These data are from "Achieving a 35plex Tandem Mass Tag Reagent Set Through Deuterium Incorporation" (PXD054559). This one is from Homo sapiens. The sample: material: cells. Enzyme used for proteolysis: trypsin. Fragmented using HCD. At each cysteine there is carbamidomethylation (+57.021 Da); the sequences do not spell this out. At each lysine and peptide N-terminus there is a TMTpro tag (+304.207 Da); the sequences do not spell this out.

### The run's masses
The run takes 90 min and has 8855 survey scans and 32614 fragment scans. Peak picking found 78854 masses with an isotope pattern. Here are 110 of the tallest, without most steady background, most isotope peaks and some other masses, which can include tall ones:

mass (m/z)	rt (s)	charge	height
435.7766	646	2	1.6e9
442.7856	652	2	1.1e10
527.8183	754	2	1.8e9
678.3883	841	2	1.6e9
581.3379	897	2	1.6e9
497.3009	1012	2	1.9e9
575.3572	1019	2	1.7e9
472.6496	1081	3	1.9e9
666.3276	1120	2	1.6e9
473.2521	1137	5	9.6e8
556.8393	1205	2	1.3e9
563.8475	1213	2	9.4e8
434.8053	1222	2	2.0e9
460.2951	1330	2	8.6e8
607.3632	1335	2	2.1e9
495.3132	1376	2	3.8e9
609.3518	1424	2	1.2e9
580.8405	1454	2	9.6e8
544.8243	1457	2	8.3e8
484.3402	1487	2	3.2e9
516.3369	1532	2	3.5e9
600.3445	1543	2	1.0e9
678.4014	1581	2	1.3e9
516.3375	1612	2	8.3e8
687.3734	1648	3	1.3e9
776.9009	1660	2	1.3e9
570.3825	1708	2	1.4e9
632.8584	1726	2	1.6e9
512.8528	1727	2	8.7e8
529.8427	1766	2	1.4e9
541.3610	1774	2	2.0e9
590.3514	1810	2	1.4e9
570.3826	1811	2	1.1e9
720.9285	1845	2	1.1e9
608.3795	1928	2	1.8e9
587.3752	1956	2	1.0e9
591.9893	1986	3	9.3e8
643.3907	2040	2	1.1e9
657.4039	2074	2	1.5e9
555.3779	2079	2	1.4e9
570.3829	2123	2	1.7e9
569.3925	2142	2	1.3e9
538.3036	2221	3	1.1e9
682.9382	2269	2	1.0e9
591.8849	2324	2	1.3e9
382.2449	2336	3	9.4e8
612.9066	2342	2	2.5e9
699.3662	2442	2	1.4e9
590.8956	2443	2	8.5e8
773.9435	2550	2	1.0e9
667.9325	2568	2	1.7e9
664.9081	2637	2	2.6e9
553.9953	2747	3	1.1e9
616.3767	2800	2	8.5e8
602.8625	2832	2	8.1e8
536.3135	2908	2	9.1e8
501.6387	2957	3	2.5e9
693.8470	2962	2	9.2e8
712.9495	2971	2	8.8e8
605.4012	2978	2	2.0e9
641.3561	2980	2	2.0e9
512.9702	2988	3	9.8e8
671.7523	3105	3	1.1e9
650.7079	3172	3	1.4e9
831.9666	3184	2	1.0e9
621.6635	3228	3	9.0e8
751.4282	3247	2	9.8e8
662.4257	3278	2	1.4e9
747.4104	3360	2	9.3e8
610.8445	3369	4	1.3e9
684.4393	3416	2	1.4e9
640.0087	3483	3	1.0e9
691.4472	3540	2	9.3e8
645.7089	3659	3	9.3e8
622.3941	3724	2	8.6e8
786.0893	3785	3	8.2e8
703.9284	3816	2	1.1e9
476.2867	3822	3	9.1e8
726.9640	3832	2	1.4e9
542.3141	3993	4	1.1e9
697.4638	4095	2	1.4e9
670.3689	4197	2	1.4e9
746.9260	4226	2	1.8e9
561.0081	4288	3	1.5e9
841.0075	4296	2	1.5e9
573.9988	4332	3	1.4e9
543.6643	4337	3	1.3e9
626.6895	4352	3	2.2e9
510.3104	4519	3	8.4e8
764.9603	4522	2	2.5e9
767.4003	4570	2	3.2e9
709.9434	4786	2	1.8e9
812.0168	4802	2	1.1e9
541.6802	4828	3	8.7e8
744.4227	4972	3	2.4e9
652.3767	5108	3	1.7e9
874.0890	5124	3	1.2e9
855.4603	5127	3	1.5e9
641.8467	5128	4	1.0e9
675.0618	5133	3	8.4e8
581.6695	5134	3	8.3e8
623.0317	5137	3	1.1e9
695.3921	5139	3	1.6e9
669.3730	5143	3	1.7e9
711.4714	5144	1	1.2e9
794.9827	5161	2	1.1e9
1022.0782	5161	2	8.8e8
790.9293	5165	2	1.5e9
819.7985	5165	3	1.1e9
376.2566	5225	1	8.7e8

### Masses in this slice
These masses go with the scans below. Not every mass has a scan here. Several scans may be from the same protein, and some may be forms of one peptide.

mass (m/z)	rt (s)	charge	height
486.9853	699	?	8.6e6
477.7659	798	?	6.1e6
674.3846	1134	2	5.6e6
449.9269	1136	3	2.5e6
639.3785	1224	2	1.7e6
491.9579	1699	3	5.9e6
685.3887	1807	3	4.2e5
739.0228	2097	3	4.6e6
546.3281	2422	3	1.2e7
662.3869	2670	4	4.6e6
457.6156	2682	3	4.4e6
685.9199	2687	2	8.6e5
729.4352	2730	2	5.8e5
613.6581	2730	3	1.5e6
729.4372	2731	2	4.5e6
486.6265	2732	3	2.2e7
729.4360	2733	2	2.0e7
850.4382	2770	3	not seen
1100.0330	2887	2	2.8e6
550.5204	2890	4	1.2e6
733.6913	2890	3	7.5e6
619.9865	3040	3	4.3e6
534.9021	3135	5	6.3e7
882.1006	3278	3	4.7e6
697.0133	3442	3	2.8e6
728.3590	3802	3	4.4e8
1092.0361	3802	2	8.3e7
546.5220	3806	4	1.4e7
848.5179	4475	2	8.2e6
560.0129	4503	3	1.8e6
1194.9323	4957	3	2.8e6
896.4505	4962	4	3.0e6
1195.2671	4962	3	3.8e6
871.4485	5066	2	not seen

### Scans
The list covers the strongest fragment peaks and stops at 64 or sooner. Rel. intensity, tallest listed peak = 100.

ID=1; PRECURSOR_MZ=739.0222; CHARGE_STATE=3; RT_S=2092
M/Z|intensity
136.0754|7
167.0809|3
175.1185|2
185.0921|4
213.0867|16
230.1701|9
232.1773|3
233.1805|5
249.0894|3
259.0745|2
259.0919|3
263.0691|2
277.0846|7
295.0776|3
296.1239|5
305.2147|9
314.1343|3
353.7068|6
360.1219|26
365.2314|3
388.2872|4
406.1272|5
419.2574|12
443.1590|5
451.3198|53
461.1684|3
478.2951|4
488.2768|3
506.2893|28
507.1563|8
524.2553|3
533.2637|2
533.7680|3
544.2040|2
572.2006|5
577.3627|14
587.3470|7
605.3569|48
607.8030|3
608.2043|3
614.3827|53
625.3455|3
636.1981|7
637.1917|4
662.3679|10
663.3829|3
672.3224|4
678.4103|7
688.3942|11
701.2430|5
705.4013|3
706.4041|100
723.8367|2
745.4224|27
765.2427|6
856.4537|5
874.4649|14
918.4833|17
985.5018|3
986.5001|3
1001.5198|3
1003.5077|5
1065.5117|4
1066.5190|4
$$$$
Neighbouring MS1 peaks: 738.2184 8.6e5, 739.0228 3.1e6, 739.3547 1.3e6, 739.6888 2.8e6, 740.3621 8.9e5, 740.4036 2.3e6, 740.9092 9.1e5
Ions assigned: y1+ = 451.3198, y2+ = 614.3827, y3+ = 745.4224, y4+ = 874.4649, y5+ = 1003.5077, b1+ = 419.2574, b2+ = 506.2893, b3+ = 605.3569, b4+ = 706.4041, b6+ = 918.4833, b7+ = 1065.5117, y4-H2O+ = 856.4537, y5-H2O+ = 985.5018, b2-H2O+ = 488.2768, b3-H2O+ = 587.3470, b4-H2O+ = 688.3942, b7-CH4SO+ = 1001.5198, a2+ = 478.2951, a3+ = 577.3627, a4+ = 678.4103, int PD-CO = 185.0921, int PD = 213.0867, int M[Oxidation]E-CO = 249.0894, int M[Oxidation]E-H2O = 259.0745, int EE = 259.0919, int DM[Oxidation] = 263.0691, int M[Oxidation]E = 277.0846, int M[Oxidation]M[Oxidation] = 295.0776, int TPD-H2O = 296.1239, int TPD = 314.1343, int PDM[Oxidation] = 360.1219, int M[Oxidation]EE = 406.1272, int TPDM[Oxidation] = 461.1684, int PDM[Oxidation]M[Oxidation] = 507.1563, int PDM[Oxidation]M[Oxidation]E = 636.1981, int PDM[Oxidation]M[Oxidation]EE = 765.2427, immonium Y = 136.0754, intact tag = 305.2147, y5-H2O+ 13C = 986.5001, b7+ 13C = 1066.5190
Sequence: NSVTPDM[Oxidation]M[Oxidation]EEMYK [high, 99%]

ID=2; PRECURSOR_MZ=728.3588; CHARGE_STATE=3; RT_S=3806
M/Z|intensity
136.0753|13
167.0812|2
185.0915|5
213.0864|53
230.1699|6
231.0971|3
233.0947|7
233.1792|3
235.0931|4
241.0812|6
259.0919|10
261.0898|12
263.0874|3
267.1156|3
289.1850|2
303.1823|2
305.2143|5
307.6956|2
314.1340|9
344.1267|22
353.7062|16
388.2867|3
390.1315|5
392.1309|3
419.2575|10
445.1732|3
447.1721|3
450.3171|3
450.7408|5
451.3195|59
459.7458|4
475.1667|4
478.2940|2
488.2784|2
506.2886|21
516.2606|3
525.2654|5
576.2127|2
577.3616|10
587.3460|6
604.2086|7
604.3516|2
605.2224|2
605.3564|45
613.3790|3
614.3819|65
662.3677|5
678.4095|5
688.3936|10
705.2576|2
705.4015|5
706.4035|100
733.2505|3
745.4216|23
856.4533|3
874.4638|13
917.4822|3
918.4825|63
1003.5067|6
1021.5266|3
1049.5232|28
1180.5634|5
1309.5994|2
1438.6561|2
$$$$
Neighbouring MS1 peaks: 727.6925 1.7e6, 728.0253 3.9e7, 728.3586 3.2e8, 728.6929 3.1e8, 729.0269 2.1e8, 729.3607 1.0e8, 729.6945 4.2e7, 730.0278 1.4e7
Compared with scan 1, the neutral mass is about 31.99 Da lighter. Recurring here: that scan's b3+, b4+, b6+, y1+, y2+, y3+, y4+ and y5+.
Ions assigned: y1+ = 451.3195, y2+ = 614.3819, y2++ = 307.6956, y3+ = 745.4216, y4+ = 874.4638, y5+ = 1003.5067, b1+ = 419.2575, b2+ = 506.2886, b3+ = 605.3564, b4+ = 706.4035, b6+ = 918.4825, b7+ = 1049.5232, b8+ = 1180.5634, b9+ = 1309.5994, b10+ = 1438.6561, y4-H2O+ = 856.4533, b2-H2O+ = 488.2784, b3-H2O+ = 587.3460, b4-H2O+ = 688.3936, a2+ = 478.2940, a3+ = 577.3616, a4+ = 678.4095, a7+ = 1021.5266, int PD-CO = 185.0915, int PD = 213.0864, int EE-CO = 231.0971, int ME-CO = 233.0947, int MM-CO = 235.0931, int EE-H2O = 241.0812, int EE = 259.0919, int ME = 261.0898, int MM = 263.0874, int TPD = 314.1340, int PDM = 344.1267, int MEE = 390.1315, int MME = 392.1309, int TPDM = 445.1732, int PDMM = 475.1667, int PDMME = 604.2086, int PDMMEE = 733.2505, immonium Y = 136.0753, intact tag = 305.2143
Sequence: NSVTPDMMEEMYK [high, 99%]

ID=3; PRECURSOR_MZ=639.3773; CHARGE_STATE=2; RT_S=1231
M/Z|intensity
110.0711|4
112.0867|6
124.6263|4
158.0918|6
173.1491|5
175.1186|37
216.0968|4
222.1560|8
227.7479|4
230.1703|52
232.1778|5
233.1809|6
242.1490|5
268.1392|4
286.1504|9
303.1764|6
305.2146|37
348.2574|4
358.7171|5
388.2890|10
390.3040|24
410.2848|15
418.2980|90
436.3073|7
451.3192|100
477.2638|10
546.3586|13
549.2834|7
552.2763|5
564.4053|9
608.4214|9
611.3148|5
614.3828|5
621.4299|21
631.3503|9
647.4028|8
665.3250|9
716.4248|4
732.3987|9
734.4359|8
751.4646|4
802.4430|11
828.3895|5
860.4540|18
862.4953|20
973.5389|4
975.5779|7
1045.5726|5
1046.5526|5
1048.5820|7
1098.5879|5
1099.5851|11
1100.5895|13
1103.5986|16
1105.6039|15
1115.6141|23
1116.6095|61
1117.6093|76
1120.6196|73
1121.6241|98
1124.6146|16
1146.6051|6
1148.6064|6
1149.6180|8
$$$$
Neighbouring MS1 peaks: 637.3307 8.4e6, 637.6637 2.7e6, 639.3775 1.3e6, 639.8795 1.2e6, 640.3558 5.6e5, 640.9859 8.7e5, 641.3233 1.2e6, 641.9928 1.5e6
Ions assigned: y1+ = 175.1186, y2+ = 303.1764, y5+ = 631.3503, y6+ = 732.3987, y7+ = 860.4540, b1+ = 418.2980, b2+ = 546.3586, b3+ = 647.4028, b4+ = 734.4359, b5+ = 862.4953, b6+ = 975.5779, y1-NH3+ = 158.0918, y2-NH3+ = 286.1504, b4-H2O+ = 716.4248, a1+ = 390.3040, immonium R-NH3 = 112.0867, intact tag = 305.2146
Sequence: LQTSQLQR [high, 99%]

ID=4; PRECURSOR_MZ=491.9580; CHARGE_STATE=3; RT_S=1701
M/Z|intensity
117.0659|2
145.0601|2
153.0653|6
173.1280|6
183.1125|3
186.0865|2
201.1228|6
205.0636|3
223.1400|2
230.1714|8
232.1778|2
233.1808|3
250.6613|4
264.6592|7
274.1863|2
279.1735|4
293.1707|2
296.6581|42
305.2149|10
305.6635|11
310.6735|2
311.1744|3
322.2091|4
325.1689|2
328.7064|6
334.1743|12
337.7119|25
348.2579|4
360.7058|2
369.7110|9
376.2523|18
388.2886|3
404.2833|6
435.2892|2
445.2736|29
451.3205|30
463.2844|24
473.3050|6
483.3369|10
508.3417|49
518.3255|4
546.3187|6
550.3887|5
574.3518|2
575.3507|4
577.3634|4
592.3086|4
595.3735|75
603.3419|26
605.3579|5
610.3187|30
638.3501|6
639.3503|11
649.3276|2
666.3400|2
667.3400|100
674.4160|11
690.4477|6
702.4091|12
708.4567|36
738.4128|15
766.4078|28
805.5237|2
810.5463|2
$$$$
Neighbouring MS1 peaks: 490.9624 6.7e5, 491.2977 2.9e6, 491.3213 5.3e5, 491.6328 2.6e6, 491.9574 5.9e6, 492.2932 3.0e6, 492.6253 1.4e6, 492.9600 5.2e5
Ions assigned: y1+ = 451.3205, y2+ = 508.3417, y3+ = 595.3735, y4+ = 708.4567, b1+ = 376.2523, b2+ = 463.2844, b3+ = 610.3187, b4+ = 667.3400, b5+ = 766.4078, y3-H2O+ = 577.3634, y4-H2O+ = 690.4477, b2-H2O+ = 445.2736, b3-CH4SO+ = 546.3187, b3-H2O+ = 592.3086, b4-CH4SO+ = 603.3419, b4-H2O+ = 649.3276, b5-CH4SO+ = 702.4091, a1+ = 348.2579, a2+ = 435.2892, a4+ = 639.3503, a5+ = 738.4128, int SG-CO = 117.0659, int SG = 145.0601, int LS-CO = 173.1280, int LS-H2O = 183.1125, int LS = 201.1228, int M[Oxidation]G = 205.0636, intact tag = 305.2149
Sequence: ASM[Oxidation]GVLSGK [high, 99%]

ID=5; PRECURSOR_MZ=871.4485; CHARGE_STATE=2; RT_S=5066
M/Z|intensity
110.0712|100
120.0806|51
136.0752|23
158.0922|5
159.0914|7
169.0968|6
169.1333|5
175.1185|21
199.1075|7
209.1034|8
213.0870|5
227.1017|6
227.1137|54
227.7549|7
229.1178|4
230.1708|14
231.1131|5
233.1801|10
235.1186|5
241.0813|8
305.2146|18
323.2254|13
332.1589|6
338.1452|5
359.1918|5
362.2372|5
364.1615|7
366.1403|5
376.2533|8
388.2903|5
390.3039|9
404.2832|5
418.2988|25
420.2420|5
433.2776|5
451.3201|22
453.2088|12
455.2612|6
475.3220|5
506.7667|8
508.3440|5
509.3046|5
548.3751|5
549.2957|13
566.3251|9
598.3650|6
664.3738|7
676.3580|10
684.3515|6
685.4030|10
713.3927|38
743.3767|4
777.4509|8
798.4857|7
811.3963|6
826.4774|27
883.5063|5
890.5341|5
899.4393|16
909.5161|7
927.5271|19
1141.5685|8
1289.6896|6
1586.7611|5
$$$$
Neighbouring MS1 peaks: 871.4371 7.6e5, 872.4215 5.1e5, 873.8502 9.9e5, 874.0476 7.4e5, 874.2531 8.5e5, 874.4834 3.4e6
Ions assigned: y2+ = 227.1137, y4+ = 453.2088, b1+ = 362.2372, b2+ = 509.3046, b3+ = 566.3251, b4+ = 713.3927, b5+ = 826.4774, b6+ = 927.5271, b9+ = 1289.6896, y2-H2O+ = 209.1034, y3-H2O+ = 338.1452, b6-H2O+ = 909.5161, a4+ = 685.4030, a5+ = 798.4857, int PE-CO = 199.1075, int PE = 227.1017, int PEH = 364.1615, immonium H = 110.0712, immonium F = 120.0806, intact tag = 305.2146
Sequence: GFGFITFTNPEHA [high, 99%]

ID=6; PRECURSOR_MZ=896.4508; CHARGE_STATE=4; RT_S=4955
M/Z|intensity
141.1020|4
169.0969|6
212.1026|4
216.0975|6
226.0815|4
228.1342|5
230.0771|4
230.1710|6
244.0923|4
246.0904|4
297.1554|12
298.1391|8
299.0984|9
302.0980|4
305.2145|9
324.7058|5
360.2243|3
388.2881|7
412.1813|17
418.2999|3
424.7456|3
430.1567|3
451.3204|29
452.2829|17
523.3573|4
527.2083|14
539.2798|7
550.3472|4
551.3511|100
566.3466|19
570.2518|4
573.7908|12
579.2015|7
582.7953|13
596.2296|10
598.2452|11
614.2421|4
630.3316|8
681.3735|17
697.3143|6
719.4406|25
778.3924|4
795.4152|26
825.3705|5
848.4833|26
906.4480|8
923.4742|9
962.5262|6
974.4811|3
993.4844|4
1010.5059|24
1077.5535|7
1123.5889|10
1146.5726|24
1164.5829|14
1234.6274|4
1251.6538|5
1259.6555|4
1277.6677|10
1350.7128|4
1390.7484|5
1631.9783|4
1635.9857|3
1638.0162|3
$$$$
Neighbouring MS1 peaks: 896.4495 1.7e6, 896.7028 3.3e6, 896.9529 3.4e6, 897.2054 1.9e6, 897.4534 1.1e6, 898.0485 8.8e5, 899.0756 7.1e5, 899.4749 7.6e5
Ions assigned: y1+ = 451.3204, y2+ = 566.3466, y3+ = 681.3735, y4+ = 795.4152, y5+ = 923.4742, y6+ = 1010.5059, y7+ = 1123.5889, y8+ = 1251.6538, y9+ = 1350.7128, y15++ = 974.4811, b1+ = 452.2829, b2+ = 551.3511, b4+ = 719.4406, b5+ = 848.4833, b6+ = 962.5262, b7+ = 1077.5535, b8+ = 1164.5829, b9+ = 1277.6677, b10+ = 1390.7484, y4-NH3+ = 778.3924, y5-NH3+ = 906.4480, y6-NH3+ = 993.4844, y8-NH3+ = 1234.6274, b8-H2O+ = 1146.5726, b9-H2O+ = 1259.6555, a2+ = 523.3573, int PA-CO = 141.1020, int PA = 169.0969, int NP = 212.1026, int SQ = 216.0975, int EN-H2O = 226.0815, int VQ = 228.1342, int ND = 230.0771, int EN = 244.0923, int MN = 246.0904, int PAQ = 297.1554, int PAE = 298.1391, int DGE = 302.0980, int PAEN = 412.1813, int AEND = 430.1567, int PAEND = 527.2083, int PAQDGE = 598.2452, int PAENDS = 614.2421, intact tag = 305.2145
Sequence: FVPAENDSILMNPAQDGEVQLSQNDDK [high, 99%]

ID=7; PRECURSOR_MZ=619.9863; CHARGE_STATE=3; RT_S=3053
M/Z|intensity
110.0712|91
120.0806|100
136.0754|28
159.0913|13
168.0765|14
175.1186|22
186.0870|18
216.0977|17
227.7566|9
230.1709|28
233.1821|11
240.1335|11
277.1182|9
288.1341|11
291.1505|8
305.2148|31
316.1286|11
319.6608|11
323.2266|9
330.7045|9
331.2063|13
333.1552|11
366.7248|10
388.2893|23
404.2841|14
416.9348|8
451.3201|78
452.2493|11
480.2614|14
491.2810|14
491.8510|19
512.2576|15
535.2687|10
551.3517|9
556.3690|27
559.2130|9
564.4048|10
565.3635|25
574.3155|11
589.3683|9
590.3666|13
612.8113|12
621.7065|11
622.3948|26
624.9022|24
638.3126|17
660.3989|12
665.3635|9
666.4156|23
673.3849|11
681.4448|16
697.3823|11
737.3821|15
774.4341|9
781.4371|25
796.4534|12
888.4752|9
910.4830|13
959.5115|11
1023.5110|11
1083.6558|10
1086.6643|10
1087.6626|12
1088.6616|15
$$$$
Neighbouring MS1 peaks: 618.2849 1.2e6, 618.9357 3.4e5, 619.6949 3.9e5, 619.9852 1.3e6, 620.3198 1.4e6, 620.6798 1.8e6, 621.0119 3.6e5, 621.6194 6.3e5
Ions assigned: y1+ = 451.3201, y6+ = 1023.5110, y6++ = 512.2576, b1+ = 452.2493, intact tag = 305.2148
Sequence: M[Oxidation]ERPEGCPEK at M+1 [very low, 30%]

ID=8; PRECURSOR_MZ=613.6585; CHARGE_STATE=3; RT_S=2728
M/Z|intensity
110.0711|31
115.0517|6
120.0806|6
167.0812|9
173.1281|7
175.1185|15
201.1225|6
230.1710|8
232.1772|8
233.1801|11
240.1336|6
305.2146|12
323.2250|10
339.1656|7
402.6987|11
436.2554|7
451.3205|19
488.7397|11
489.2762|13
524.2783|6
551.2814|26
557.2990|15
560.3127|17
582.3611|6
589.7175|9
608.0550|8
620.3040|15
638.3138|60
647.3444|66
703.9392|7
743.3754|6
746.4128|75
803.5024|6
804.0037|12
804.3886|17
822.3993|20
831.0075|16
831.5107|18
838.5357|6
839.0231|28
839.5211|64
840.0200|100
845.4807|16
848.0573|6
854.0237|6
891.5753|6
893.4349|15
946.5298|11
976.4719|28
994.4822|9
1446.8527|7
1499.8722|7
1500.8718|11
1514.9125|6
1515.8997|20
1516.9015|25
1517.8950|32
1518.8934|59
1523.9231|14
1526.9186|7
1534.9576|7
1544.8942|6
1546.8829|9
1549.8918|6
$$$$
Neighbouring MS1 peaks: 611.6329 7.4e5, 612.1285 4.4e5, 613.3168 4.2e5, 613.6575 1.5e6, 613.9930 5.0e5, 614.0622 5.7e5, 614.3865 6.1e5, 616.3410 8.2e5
Ions assigned: y1+ = 175.1185, y4+ = 489.2762, y5+ = 560.3127, y6+ = 647.3444, y7+ = 746.4128, y8+ = 845.4807, y9+ = 946.5298, b1+ = 436.2554, b2+ = 551.2814, b3+ = 638.3138, b5+ = 822.3993, b6+ = 893.4349, b7+ = 994.4822, b3-H2O+ = 620.3040, b5-H2O+ = 804.3886, b7-H2O+ = 976.4719, intact tag = 305.2146
Sequence: MDSPSATVVSAVQSR [high, 99%]

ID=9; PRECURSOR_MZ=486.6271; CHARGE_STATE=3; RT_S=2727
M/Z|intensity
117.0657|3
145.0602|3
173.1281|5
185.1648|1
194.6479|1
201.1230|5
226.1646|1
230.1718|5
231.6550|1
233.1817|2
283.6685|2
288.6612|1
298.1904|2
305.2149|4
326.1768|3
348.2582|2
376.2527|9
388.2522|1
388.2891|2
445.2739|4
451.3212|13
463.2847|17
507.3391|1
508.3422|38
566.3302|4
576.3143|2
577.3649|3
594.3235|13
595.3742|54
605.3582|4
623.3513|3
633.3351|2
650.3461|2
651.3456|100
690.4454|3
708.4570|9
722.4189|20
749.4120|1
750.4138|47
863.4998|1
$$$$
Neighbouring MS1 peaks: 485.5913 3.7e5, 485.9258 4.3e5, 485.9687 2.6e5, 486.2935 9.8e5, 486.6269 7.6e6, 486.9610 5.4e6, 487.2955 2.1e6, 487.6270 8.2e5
Against scan 4, this peptide measures about 15.99 Da lighter. Shared peaks include that scan's b1+, b2+, y1+, y2+, y3+ and y4+. Shifted by that mass: that scan's b3+ to 594.3235, b4+ to 651.3456, b5+ to 750.4138.
Ions assigned: y1+ = 451.3212, y1++ = 226.1646, y2+ = 508.3422, y3+ = 595.3742, y3++ = 298.1904, y4+ = 708.4570, b1+ = 376.2527, b2+ = 463.2847, b3+ = 594.3235, b4+ = 651.3456, b5+ = 750.4138, b6+ = 863.4998, y3-H2O+ = 577.3649, y4-H2O+ = 690.4454, b2-H2O+ = 445.2739, b3-H2O+ = 576.3143, b4-H2O+ = 633.3351, a1+ = 348.2582, a3+ = 566.3302, a4+ = 623.3513, a5+ = 722.4189, int SG-CO = 117.0657, int SG = 145.0602, int LS-CO = 173.1281, int LS = 201.1230, intact tag = 305.2149
Sequence: ASMGVLSGK [high, 99%]

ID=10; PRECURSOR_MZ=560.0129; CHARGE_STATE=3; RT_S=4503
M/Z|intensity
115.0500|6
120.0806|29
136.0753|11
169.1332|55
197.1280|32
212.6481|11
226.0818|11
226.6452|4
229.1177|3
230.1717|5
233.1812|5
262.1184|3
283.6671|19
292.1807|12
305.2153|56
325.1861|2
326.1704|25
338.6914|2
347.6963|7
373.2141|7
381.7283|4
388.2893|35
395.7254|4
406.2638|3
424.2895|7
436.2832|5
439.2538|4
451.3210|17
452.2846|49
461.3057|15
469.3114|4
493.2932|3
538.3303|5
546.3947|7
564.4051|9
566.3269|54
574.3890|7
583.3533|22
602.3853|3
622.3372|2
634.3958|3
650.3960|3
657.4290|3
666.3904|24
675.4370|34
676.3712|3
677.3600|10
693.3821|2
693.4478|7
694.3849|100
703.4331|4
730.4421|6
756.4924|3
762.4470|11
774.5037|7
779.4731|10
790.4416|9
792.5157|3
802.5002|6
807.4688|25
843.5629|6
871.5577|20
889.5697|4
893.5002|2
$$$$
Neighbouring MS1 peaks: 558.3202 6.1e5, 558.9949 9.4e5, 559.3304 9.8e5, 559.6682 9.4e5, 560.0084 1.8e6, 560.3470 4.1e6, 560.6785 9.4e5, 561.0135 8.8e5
Ions assigned: no assignments
Sequence: no reliable match

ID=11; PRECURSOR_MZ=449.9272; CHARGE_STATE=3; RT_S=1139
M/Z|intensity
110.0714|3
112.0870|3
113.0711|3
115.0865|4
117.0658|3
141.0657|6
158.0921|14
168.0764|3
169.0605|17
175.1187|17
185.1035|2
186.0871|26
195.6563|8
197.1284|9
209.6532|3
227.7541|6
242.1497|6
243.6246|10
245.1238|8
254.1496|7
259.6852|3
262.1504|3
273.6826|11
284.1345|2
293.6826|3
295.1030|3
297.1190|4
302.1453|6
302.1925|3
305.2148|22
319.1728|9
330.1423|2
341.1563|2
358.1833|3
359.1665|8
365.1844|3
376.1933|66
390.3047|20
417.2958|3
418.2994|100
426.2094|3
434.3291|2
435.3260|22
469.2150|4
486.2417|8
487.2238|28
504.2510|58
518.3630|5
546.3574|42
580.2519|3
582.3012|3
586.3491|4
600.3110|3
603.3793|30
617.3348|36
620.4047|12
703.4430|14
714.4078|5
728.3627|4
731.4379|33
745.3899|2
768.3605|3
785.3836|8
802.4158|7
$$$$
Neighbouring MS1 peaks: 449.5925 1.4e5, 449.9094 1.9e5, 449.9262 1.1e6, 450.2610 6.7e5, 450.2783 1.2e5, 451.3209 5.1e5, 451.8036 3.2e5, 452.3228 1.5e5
Ions assigned: y1+ = 175.1187, y2+ = 262.1504, y3+ = 319.1728, y4+ = 376.1933, y5+ = 504.2510, y6+ = 617.3348, y7+ = 745.3899, y8+ = 802.4158, b1+ = 418.2994, b2+ = 546.3574, b3+ = 603.3793, b4+ = 731.4379, y1-NH3+ = 158.0921, y2-NH3+ = 245.1238, y3-NH3+ = 302.1453, y4-H2O+ = 358.1833, y4-NH3+ = 359.1665, y5-H2O+ = 486.2417, y5-NH3+ = 487.2238, y5-H2O++ = 243.6246, y6-NH3+ = 600.3110, y7-NH3+ = 728.3627, y8-NH3+ = 785.3836, b3-NH3+ = 586.3491, b4-NH3+ = 714.4078, a1+ = 390.3047, a2+ = 518.3630, a4+ = 703.4430, int QG = 186.0871, int QL = 242.1497, int QGGS = 330.1423, immonium R-NH3 = 112.0870, intact tag = 305.2148
Sequence: LQGQLQGGSR [high, 99%]

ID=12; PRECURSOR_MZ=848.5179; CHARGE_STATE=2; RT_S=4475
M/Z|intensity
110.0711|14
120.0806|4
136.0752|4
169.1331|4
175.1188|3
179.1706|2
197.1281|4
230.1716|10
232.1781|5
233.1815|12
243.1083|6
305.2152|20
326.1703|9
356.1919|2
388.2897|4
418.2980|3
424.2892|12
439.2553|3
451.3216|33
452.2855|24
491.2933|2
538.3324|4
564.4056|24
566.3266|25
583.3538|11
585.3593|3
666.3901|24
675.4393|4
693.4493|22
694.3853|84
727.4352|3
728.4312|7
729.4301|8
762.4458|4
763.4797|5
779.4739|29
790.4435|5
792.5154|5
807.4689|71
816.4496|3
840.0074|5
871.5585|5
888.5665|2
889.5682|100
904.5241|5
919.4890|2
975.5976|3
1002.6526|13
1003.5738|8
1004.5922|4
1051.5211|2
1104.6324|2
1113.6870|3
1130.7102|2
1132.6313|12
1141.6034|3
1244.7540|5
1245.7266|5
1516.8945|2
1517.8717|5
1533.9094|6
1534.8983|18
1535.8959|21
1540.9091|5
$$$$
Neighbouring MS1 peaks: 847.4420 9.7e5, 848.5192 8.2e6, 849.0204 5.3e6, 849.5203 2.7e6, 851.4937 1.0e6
Ions assigned: y1+ = 451.3216, y2+ = 564.4056, y3+ = 693.4493, y4+ = 792.5154, y5+ = 889.5682, y6+ = 1002.6526, y7+ = 1130.7102, y8+ = 1244.7540, b1+ = 452.2855, b2+ = 566.3266, b3+ = 694.3853, b4+ = 807.4689, b5+ = 904.5241, b7+ = 1132.6313, b8+ = 1245.7266, y3-H2O+ = 675.4393, y5-H2O+ = 871.5585, y7-NH3+ = 1113.6870, b4-NH3+ = 790.4435, a1+ = 424.2892, a2+ = 538.3324, a3+ = 666.3901, a4+ = 779.4739, a7+ = 1104.6324, prec-NH3++ = 840.0074, int PV-CO = 169.1331, int PV = 197.1281, int NQ = 243.1083, int PVE = 326.1703, int NQL = 356.1919, int LPVE = 439.2553, immonium F = 120.0806, intact tag = 305.2152
Sequence: FNQLPVELK [high, 99%]

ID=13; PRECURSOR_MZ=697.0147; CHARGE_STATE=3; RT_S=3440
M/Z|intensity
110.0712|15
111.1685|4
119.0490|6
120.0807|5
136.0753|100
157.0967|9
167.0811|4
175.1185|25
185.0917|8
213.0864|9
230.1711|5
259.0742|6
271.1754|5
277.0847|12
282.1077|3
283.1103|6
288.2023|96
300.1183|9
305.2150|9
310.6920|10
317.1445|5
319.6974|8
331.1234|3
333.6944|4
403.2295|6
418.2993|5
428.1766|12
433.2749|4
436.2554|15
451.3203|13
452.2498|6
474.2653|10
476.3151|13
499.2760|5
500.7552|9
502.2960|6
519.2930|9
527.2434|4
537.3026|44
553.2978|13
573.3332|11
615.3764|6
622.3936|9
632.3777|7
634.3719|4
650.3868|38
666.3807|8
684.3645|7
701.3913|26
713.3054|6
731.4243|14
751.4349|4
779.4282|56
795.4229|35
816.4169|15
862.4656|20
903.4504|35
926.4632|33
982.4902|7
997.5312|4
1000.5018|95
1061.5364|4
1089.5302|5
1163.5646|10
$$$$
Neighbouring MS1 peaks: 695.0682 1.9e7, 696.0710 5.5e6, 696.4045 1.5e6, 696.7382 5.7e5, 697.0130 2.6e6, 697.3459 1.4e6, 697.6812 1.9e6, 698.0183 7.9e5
Ions assigned: y1+ = 175.1185, y2+ = 288.2023, y3+ = 403.2295, y4+ = 474.2653, y5+ = 573.3332, y6+ = 701.3913, y7+ = 816.4169, y8+ = 903.4504, y9+ = 1000.5018, y9++ = 500.7552, y10+ = 1163.5646, b1+ = 436.2554, b2+ = 537.3026, b3+ = 650.3868, b4+ = 779.4282, b5+ = 926.4632, b6+ = 1089.5302, y2-NH3+ = 271.1754, y6-NH3+ = 684.3645, y9-H2O+ = 982.4902, b2-H2O+ = 519.2930, b3-H2O+ = 632.3777, b5-CH4SO+ = 862.4656, a3+ = 622.3936, a4+ = 751.4349, a6+ = 1061.5364, int PS-CO = 157.0967, int PS-H2O = 167.0811, int PS = 185.0917, int EM[Oxidation]-H2O = 259.0742, int EM[Oxidation] = 277.0847, int PSD-H2O = 282.1077, int PSD = 300.1183, int SDQ = 331.1234, int PSDQ = 428.1766, int PSDQV = 527.2434, immonium Y = 136.0753, intact tag = 305.2150
Sequence: MTIEM[Oxidation]YPSDQVADLR [high, 98%]

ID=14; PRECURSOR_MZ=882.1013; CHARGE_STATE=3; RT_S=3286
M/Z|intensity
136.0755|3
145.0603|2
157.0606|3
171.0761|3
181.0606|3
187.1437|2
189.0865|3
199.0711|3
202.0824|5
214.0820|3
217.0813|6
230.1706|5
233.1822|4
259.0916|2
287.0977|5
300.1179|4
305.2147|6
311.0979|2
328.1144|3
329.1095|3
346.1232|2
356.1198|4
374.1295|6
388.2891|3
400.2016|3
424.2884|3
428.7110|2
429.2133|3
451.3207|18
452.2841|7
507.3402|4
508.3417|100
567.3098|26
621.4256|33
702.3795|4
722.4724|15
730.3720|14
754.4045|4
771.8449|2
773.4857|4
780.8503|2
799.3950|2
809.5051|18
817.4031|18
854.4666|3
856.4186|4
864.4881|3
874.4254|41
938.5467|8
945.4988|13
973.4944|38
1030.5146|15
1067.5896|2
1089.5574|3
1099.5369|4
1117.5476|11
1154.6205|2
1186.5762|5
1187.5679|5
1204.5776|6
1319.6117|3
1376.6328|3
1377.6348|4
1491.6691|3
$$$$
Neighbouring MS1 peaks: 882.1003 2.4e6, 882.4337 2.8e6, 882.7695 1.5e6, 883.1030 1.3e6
Ions assigned: y1+ = 451.3207, y2+ = 508.3417, y3+ = 621.4256, y4+ = 722.4724, y5+ = 809.5051, y6+ = 938.5467, y7+ = 1067.5896, y8+ = 1154.6205, b1+ = 452.2841, b2+ = 567.3098, b3+ = 730.3720, b4+ = 817.4031, b5+ = 874.4254, b6+ = 973.4944, b7+ = 1030.5146, b8+ = 1117.5476, b9+ = 1204.5776, b10+ = 1319.6117, b11+ = 1376.6328, b4-H2O+ = 799.3950, b5-H2O+ = 856.4186, b8-H2O+ = 1099.5369, b9-H2O+ = 1186.5762, a1+ = 424.2884, a3+ = 702.3795, a6+ = 945.4988, a8+ = 1089.5574, int SG = 145.0603, int ST-H2O = 171.0761, int ST = 189.0865, int SE-H2O = 199.0711, int NS = 202.0824, int SE = 217.0813, int EE = 259.0916, int DGN = 287.0977, int SEE-H2O = 328.1144, int SEE = 346.1232, int SDGN = 374.1295, immonium Y = 136.0755, intact tag = 305.2147, b11+ 13C = 1377.6348
Sequence: FDYSGVGSSDGNSEESTLGK [high, 99%]

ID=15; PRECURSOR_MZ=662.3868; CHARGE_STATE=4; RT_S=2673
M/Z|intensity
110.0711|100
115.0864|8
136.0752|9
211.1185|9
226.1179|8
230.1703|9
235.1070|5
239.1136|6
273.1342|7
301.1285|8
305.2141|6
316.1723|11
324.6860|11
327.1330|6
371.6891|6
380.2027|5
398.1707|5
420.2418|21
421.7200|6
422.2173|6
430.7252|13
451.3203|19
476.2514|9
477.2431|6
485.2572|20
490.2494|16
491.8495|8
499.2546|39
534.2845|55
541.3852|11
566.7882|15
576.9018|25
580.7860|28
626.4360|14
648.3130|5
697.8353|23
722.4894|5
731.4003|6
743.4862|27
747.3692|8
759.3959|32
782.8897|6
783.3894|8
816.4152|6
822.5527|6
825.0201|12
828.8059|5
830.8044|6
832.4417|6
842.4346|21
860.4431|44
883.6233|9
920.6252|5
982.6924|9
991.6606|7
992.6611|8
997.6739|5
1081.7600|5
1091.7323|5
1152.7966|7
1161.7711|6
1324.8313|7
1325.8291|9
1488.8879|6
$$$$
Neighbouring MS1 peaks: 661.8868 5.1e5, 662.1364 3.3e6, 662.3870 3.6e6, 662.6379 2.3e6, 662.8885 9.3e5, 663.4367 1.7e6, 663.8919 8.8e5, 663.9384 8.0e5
Ions assigned: y1+ = 451.3203, y2+ = 883.6233, y3+ = 982.6924, y3++ = 491.8495, y4+ = 1081.7600, y4++ = 541.3852, y5+ = 1152.7966, y5++ = 576.9018, y6++ = 626.4360, y8++ = 743.4862, y9++ = 825.0201, b1+ = 420.2418, b2+ = 534.2845, b4+ = 759.3959, b5+ = 860.4431, b6++ = 499.2546, b7++ = 580.7860, b9++ = 697.8353, b10++ = 747.3692, b11++ = 782.8897, b5-H2O+ = 842.4346, b6-H2O++ = 490.2494, a4+ = 731.4003, int TH-CO = 211.1185, int PQ = 226.1179, int YA = 235.1070, int TH = 239.1136, int HY-CO = 273.1342, int HY = 301.1285, int YY = 327.1330, int YYA = 398.1707, immonium H = 110.0711, immonium Y = 136.0752, intact tag = 305.2141, b11++ 13C = 783.3894
Sequence: DNPQTHYYAVAVVKK at M+1 [high, 99%]

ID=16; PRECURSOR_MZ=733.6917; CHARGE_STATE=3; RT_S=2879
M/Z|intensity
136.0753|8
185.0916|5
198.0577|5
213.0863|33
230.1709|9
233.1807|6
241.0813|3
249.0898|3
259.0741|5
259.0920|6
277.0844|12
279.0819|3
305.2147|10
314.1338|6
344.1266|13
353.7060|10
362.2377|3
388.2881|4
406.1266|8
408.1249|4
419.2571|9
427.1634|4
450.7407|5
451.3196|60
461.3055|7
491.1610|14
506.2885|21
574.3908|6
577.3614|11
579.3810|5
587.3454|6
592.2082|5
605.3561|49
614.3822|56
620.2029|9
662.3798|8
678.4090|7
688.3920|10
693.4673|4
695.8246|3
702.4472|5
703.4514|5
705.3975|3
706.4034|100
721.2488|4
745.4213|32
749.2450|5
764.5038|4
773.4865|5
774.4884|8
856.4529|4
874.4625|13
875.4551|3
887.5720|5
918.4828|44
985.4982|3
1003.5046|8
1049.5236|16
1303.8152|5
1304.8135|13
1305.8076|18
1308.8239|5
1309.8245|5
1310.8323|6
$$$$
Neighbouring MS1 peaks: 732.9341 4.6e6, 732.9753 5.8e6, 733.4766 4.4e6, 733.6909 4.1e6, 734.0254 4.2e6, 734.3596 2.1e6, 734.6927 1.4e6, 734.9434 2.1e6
Compared with scan 1, this peptide measures about 15.99 Da lighter. Recurring here: that scan's b3+, b4+, b6+, y1+, y2+, y3+, y4+ and y5+. Moved by the same mass: scan 1's b7+ to 1049.5236.
Ions assigned: y1+ = 451.3196, y2+ = 614.3822, y3+ = 745.4213, y4+ = 874.4625, y5+ = 1003.5046, b1+ = 419.2571, b2+ = 506.2885, b3+ = 605.3561, b4+ = 706.4034, b6+ = 918.4828, b7+ = 1049.5236, y4-H2O+ = 856.4529, y5-H2O+ = 985.4982, b3-H2O+ = 587.3454, b4-H2O+ = 688.3920, a3+ = 577.3614, a4+ = 678.4090, int PD-CO = 185.0916, int PD = 213.0863, int EE-H2O = 241.0813, int M[Oxidation]E-CO = 249.0898, int M[Oxidation]E-H2O = 259.0741, int EE = 259.0920, int M[Oxidation]E = 277.0844, int MM[Oxidation] = 279.0819, int TPD = 314.1338, int PDM = 344.1266, int M[Oxidation]EE = 406.1266, int MM[Oxidation]E = 408.1249, int PDMM[Oxidation] = 491.1610, int PDMM[Oxidation]E = 620.2029, int PDMM[Oxidation]EE = 749.2450, immonium Y = 136.0753, intact tag = 305.2147
Sequence: NSVTPDMM[Oxidation]EEMYK [high, 98%]

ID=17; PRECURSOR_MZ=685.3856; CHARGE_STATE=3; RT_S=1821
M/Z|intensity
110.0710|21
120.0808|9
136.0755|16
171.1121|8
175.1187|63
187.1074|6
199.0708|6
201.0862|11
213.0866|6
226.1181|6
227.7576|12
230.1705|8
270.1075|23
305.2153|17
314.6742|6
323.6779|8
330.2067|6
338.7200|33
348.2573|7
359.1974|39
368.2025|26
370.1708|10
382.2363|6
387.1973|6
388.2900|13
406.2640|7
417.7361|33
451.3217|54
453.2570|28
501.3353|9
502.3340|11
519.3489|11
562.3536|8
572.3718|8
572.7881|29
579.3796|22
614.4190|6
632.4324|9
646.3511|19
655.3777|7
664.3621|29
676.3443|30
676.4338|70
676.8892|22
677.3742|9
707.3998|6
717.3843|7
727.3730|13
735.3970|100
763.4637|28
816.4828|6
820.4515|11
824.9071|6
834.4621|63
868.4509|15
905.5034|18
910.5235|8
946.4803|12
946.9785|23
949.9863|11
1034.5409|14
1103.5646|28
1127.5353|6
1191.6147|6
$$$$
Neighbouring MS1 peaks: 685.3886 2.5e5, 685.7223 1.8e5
Ions assigned: y1+ = 451.3217, y2+ = 579.3796, y3+ = 676.4338, y3++ = 338.7200, y4+ = 763.4637, y4++ = 382.2363, b4+ = 664.3621, b5+ = 735.3970, b6+ = 834.4621, b7+ = 905.5034, b8+ = 1034.5409, y2-NH3+ = 562.3536, y3-NH3++ = 330.2067, y5-H2O+ = 816.4828, b4-H2O+ = 646.3511, b5-H2O+ = 717.3843, b9-H2O+ = 1103.5646, a5+ = 707.3998, int AV = 171.1121, int SV = 187.1074, int AE = 201.0862, int PQ = 226.1181, intact tag = 305.2153
Sequence: NGSTAVAESVASPQK [high, 99%]

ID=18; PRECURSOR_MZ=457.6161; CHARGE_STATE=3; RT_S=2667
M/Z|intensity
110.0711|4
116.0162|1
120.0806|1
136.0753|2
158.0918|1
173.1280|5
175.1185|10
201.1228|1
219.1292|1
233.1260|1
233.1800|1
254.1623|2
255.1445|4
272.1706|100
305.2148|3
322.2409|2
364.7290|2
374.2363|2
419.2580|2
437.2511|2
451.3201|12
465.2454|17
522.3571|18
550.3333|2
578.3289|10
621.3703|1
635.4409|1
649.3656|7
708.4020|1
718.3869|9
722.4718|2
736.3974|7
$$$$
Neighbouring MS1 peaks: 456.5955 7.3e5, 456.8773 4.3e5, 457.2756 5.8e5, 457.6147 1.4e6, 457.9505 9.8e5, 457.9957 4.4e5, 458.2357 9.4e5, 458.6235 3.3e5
Ions assigned: y1+ = 451.3201, y2+ = 522.3571, y3+ = 635.4409, y4+ = 722.4718, b1+ = 465.2454, b2+ = 578.3289, b3+ = 649.3656, b4+ = 736.3974, b4-H2O+ = 718.3869, a1+ = 437.2511, a2+ = 550.3333, a3+ = 621.3703, a4+ = 708.4020, intact tag = 305.2148
Sequence: CLASIAK [high, 99%]

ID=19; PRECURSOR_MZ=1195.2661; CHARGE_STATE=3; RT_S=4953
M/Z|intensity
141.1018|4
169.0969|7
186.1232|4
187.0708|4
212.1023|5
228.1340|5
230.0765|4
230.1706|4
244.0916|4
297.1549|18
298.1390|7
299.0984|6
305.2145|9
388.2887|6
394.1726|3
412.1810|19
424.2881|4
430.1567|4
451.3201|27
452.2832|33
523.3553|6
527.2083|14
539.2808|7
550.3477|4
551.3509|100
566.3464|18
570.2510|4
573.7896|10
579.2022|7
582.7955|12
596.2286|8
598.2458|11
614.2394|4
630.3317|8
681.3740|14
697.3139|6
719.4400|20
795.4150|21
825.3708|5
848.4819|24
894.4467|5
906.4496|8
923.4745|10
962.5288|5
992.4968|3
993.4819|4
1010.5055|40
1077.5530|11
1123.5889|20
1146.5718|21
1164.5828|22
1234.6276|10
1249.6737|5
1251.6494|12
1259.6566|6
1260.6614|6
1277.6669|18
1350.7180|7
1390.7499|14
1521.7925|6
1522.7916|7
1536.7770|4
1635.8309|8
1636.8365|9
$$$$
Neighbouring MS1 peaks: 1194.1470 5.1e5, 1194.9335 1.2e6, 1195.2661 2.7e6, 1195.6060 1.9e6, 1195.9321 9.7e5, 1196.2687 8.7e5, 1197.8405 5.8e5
Ions assigned: y1+ = 451.3201, y2+ = 566.3464, y3+ = 681.3740, y4+ = 795.4150, y5+ = 923.4745, y6+ = 1010.5055, y7+ = 1123.5889, y8+ = 1251.6494, y9+ = 1350.7180, y11+ = 1536.7770, b1+ = 452.2832, b2+ = 551.3509, b4+ = 719.4400, b5+ = 848.4819, b6+ = 962.5288, b7+ = 1077.5530, b8+ = 1164.5828, b9+ = 1277.6669, b10+ = 1390.7499, b11+ = 1521.7925, b12+ = 1635.8309, y5-NH3+ = 906.4496, y6-H2O+ = 992.4968, y6-NH3+ = 993.4819, y8-NH3+ = 1234.6276, b8-H2O+ = 1146.5718, b9-H2O+ = 1259.6566, a1+ = 424.2881, a2+ = 523.3553, a9+ = 1249.6737, int PA-CO = 141.1018, int PA = 169.0969, int GE = 187.0708, int NP = 212.1023, int VQ = 228.1340, int ND = 230.0765, int EN = 244.0916, int PAQ = 297.1549, int PAE = 298.1390, int PAEN = 412.1810, int AEND = 430.1567, int PAEND = 527.2083, int PAQDGE = 598.2458, int PAENDS = 614.2394, intact tag = 305.2145, b9-H2O+ 13C = 1260.6614, b11+ 13C = 1522.7916, b12+ 13C = 1636.8365
Sequence: FVPAENDSILMNPAQDGEVQLSQNDDK at M+1 [fairly high, 95%]

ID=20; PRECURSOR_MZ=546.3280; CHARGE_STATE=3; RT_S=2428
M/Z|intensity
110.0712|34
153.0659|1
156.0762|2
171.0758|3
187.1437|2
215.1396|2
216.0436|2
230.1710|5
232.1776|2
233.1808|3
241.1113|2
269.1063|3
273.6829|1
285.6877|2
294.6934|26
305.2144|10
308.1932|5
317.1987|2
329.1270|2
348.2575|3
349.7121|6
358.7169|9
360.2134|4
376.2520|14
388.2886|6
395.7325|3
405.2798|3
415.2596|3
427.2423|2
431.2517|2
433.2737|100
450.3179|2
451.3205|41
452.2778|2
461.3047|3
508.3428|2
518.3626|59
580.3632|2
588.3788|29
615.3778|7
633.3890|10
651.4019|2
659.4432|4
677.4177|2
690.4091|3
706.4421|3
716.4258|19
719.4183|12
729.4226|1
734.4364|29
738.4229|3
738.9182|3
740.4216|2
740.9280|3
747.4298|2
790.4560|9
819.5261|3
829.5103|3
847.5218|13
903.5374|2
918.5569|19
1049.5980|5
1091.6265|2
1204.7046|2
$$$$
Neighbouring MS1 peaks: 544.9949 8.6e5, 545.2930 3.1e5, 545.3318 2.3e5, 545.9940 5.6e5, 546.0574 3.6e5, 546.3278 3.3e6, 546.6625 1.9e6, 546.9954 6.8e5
Ions assigned: y1+ = 451.3205, y2+ = 588.3788, y2++ = 294.6934, y3+ = 719.4183, y3++ = 360.2134, y4+ = 790.4560, y4++ = 395.7325, y5+ = 903.5374, y5++ = 452.2778, y7+ = 1091.6265, y8+ = 1204.7046, b1+ = 433.2737, b3+ = 633.3890, b4+ = 734.4364, b5+ = 847.5218, b6+ = 918.5569, b7+ = 1049.5980, b3-H2O+ = 615.3778, b4-H2O+ = 716.4258, b5-H2O+ = 829.5103, a1+ = 405.2798, a2+ = 518.3626, a4+ = 706.4421, a5+ = 819.5261, int TL-CO = 187.1437, int TL = 215.1396, int MH-CO = 241.1113, int MH = 269.1063, immonium H = 110.0712, intact tag = 305.2144
Sequence: QISTLAMHK [high, 99%]

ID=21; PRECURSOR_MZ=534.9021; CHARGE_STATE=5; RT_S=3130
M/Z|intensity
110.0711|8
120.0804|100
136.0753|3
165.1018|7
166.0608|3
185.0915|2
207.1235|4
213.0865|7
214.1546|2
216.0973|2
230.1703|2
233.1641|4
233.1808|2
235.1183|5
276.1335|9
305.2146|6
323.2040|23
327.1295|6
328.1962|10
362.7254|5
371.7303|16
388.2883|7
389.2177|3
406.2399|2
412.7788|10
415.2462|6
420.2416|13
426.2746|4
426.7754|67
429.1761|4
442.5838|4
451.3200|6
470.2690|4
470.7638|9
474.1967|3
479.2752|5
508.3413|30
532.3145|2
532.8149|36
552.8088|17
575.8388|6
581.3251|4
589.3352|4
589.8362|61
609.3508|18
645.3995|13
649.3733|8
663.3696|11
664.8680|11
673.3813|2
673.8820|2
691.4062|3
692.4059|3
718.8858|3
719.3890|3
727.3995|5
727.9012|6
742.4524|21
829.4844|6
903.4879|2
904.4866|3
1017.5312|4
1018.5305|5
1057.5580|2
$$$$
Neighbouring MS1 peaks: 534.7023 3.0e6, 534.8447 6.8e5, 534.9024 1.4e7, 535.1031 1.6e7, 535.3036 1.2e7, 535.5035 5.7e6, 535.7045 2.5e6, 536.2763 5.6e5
Ions assigned: y1+ = 451.3200, y2+ = 508.3413, y3+ = 645.3995, y3++ = 323.2040, y4+ = 742.4524, y4++ = 371.7303, y5+ = 829.4844, y5++ = 415.2462, y6++ = 479.2752, y7++ = 552.8088, y8++ = 609.3508, y9++ = 673.3813, b1+ = 420.2416, b2++ = 426.7754, b4++ = 532.8149, b5++ = 589.8362, b6++ = 663.3696, b7++ = 727.3995, y5-H2O++ = 406.2399, y6-H2O++ = 470.2690, y6-NH3++ = 470.7638, y9-NH3++ = 664.8680, b5-NH3++ = 581.3251, b7-NH3++ = 718.8858, int SP = 185.0915, int PH-CO = 207.1235, int PD = 213.0865, int QS = 216.0973, int PH = 235.1183, int FQ = 276.1335, int PDN = 327.1295, int FQL = 389.2177, int PDNF = 474.1967, immonium H = 110.0711, immonium F = 120.0804, intact tag = 305.2146, y9++ 13C = 673.8820, b7-NH3++ 13C = 719.3890, b7++ 13C = 727.9012
Sequence: DKPDNFQLFQSPHGK [high, 99%]

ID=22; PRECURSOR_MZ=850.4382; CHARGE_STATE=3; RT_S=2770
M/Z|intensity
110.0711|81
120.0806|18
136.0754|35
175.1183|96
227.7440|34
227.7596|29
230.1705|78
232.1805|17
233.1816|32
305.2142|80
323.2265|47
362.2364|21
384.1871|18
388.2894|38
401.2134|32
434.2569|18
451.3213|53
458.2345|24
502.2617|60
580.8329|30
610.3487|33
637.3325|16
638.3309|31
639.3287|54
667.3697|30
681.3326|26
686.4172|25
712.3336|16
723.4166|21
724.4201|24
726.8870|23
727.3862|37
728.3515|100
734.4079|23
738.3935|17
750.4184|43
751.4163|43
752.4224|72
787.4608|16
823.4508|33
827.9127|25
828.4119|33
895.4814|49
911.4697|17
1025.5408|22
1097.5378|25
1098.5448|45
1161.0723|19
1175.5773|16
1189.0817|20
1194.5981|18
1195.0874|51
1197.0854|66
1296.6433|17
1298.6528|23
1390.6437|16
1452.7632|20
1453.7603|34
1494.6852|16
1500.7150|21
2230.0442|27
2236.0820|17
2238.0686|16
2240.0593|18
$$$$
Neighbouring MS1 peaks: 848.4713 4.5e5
Ions assigned: y1+ = 175.1183, y3+ = 401.2134, y4+ = 502.2617, y6+ = 728.3515, y7++ = 580.8329, y9+ = 1452.7632, y9++ = 726.8870, y11++ = 827.9127, b1+ = 362.2364, b3+ = 610.3487, b4+ = 667.3697, b6+ = 895.4814, b8+ = 1097.5378, b11++ = 911.4697, y3-NH3+ = 384.1871, immonium F = 120.0806, immonium Y = 136.0754, intact tag = 305.2142, y9++ 13C = 727.3862, y11++ 13C = 828.4119, y9+ 13C = 1453.7603
Sequence: GFTGIDSDYEKPETPER [high, 99%]

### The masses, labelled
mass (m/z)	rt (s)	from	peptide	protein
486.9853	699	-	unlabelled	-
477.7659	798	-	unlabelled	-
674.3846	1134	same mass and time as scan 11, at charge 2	LQGQLQGGSR	COG5
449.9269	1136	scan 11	LQGQLQGGSR	COG5
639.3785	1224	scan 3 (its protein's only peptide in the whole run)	LQTSQLQR	TRAPPC13 (rests on one peptide)
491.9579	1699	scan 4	ASM[Oxidation]GVLSGK	TP53BP1
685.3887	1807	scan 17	NGSTAVAESVASPQK	TP53BP1
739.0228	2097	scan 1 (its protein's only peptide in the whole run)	NSVTPDM[Oxidation]M[Oxidation]EEMYK	RPL5 (rests on one peptide)
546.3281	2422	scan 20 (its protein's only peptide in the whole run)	QISTLAMHK	ZNF143 (rests on one peptide)
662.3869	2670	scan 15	DNPQTHYYAVAVVKK at M+1	TF of Bos taurus, a contaminant
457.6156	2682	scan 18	CLASIAK	TF of Bos taurus, a contaminant
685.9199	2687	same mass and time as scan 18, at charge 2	CLASIAK	TF of Bos taurus, a contaminant
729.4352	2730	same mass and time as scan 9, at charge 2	ASMGVLSGK	TP53BP1
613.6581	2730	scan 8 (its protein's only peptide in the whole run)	MDSPSATVVSAVQSR	KRT80 (or a close relative), a contaminant (rests on one peptide)
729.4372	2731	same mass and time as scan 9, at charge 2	ASMGVLSGK	TP53BP1
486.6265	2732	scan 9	ASMGVLSGK	TP53BP1
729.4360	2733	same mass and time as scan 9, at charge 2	ASMGVLSGK	TP53BP1
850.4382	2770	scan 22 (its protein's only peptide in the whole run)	GFTGIDSDYEKPETPER	PAPSS2 (rests on one peptide)
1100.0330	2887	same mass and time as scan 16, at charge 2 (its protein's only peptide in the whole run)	NSVTPDMM[Oxidation]EEMYK	RPL5 (rests on one peptide)
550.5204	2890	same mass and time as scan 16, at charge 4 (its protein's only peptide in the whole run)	NSVTPDMM[Oxidation]EEMYK	RPL5 (rests on one peptide)
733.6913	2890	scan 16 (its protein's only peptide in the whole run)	NSVTPDMM[Oxidation]EEMYK	RPL5 (rests on one peptide)
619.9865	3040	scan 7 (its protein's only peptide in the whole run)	M[Oxidation]ERPEGCPEK at M+1 (only a guess)	ABL1, if the peptide is right (rests on one peptide)
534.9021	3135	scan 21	DKPDNFQLFQSPHGK	TF of Bos taurus, a contaminant
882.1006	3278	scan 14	FDYSGVGSSDGNSEESTLGK	ABHD10
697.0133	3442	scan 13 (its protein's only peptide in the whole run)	MTIEM[Oxidation]YPSDQVADLR	USP34 (rests on one peptide)
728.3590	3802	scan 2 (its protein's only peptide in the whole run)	NSVTPDMMEEMYK	RPL5 (rests on one peptide)
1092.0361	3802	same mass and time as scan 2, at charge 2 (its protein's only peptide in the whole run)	NSVTPDMMEEMYK	RPL5 (rests on one peptide)
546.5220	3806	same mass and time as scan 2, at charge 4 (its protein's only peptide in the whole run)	NSVTPDMMEEMYK	RPL5 (rests on one peptide)
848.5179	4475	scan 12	FNQLPVELK	ABHD10
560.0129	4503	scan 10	unlabelled	-
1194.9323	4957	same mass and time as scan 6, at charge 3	FVPAENDSILMNPAQDGEVQLSQNDDK	TP53BP1
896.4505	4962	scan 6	FVPAENDSILMNPAQDGEVQLSQNDDK	TP53BP1
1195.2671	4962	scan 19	FVPAENDSILMNPAQDGEVQLSQNDDK at M+1	TP53BP1
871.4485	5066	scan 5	GFGFITFTNPEHA	RBM3

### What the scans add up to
- Scans 4, 6, 9, 17 and 19: 3 peptides of TP53-binding protein 1 (TP53BP1, Q12888). These scans cover residues 559-585, 1017-1031 and 1659-1667 of its 1972 residues.
- Scans 12 and 14: 2 peptides of Palmitoyl-protein thioesterase ABHD10, mitochondrial (ABHD10, Q9NUJ1). These scans cover residues 110-129 and 186-194 of its 306 residues.
- Scans 15, 18 and 21: 3 peptides of Serotransferrin (TF, Q29443, Bos taurus), a common contaminant. These scans cover residues 107-121, 300-314 and 663-669 of its 704 residues.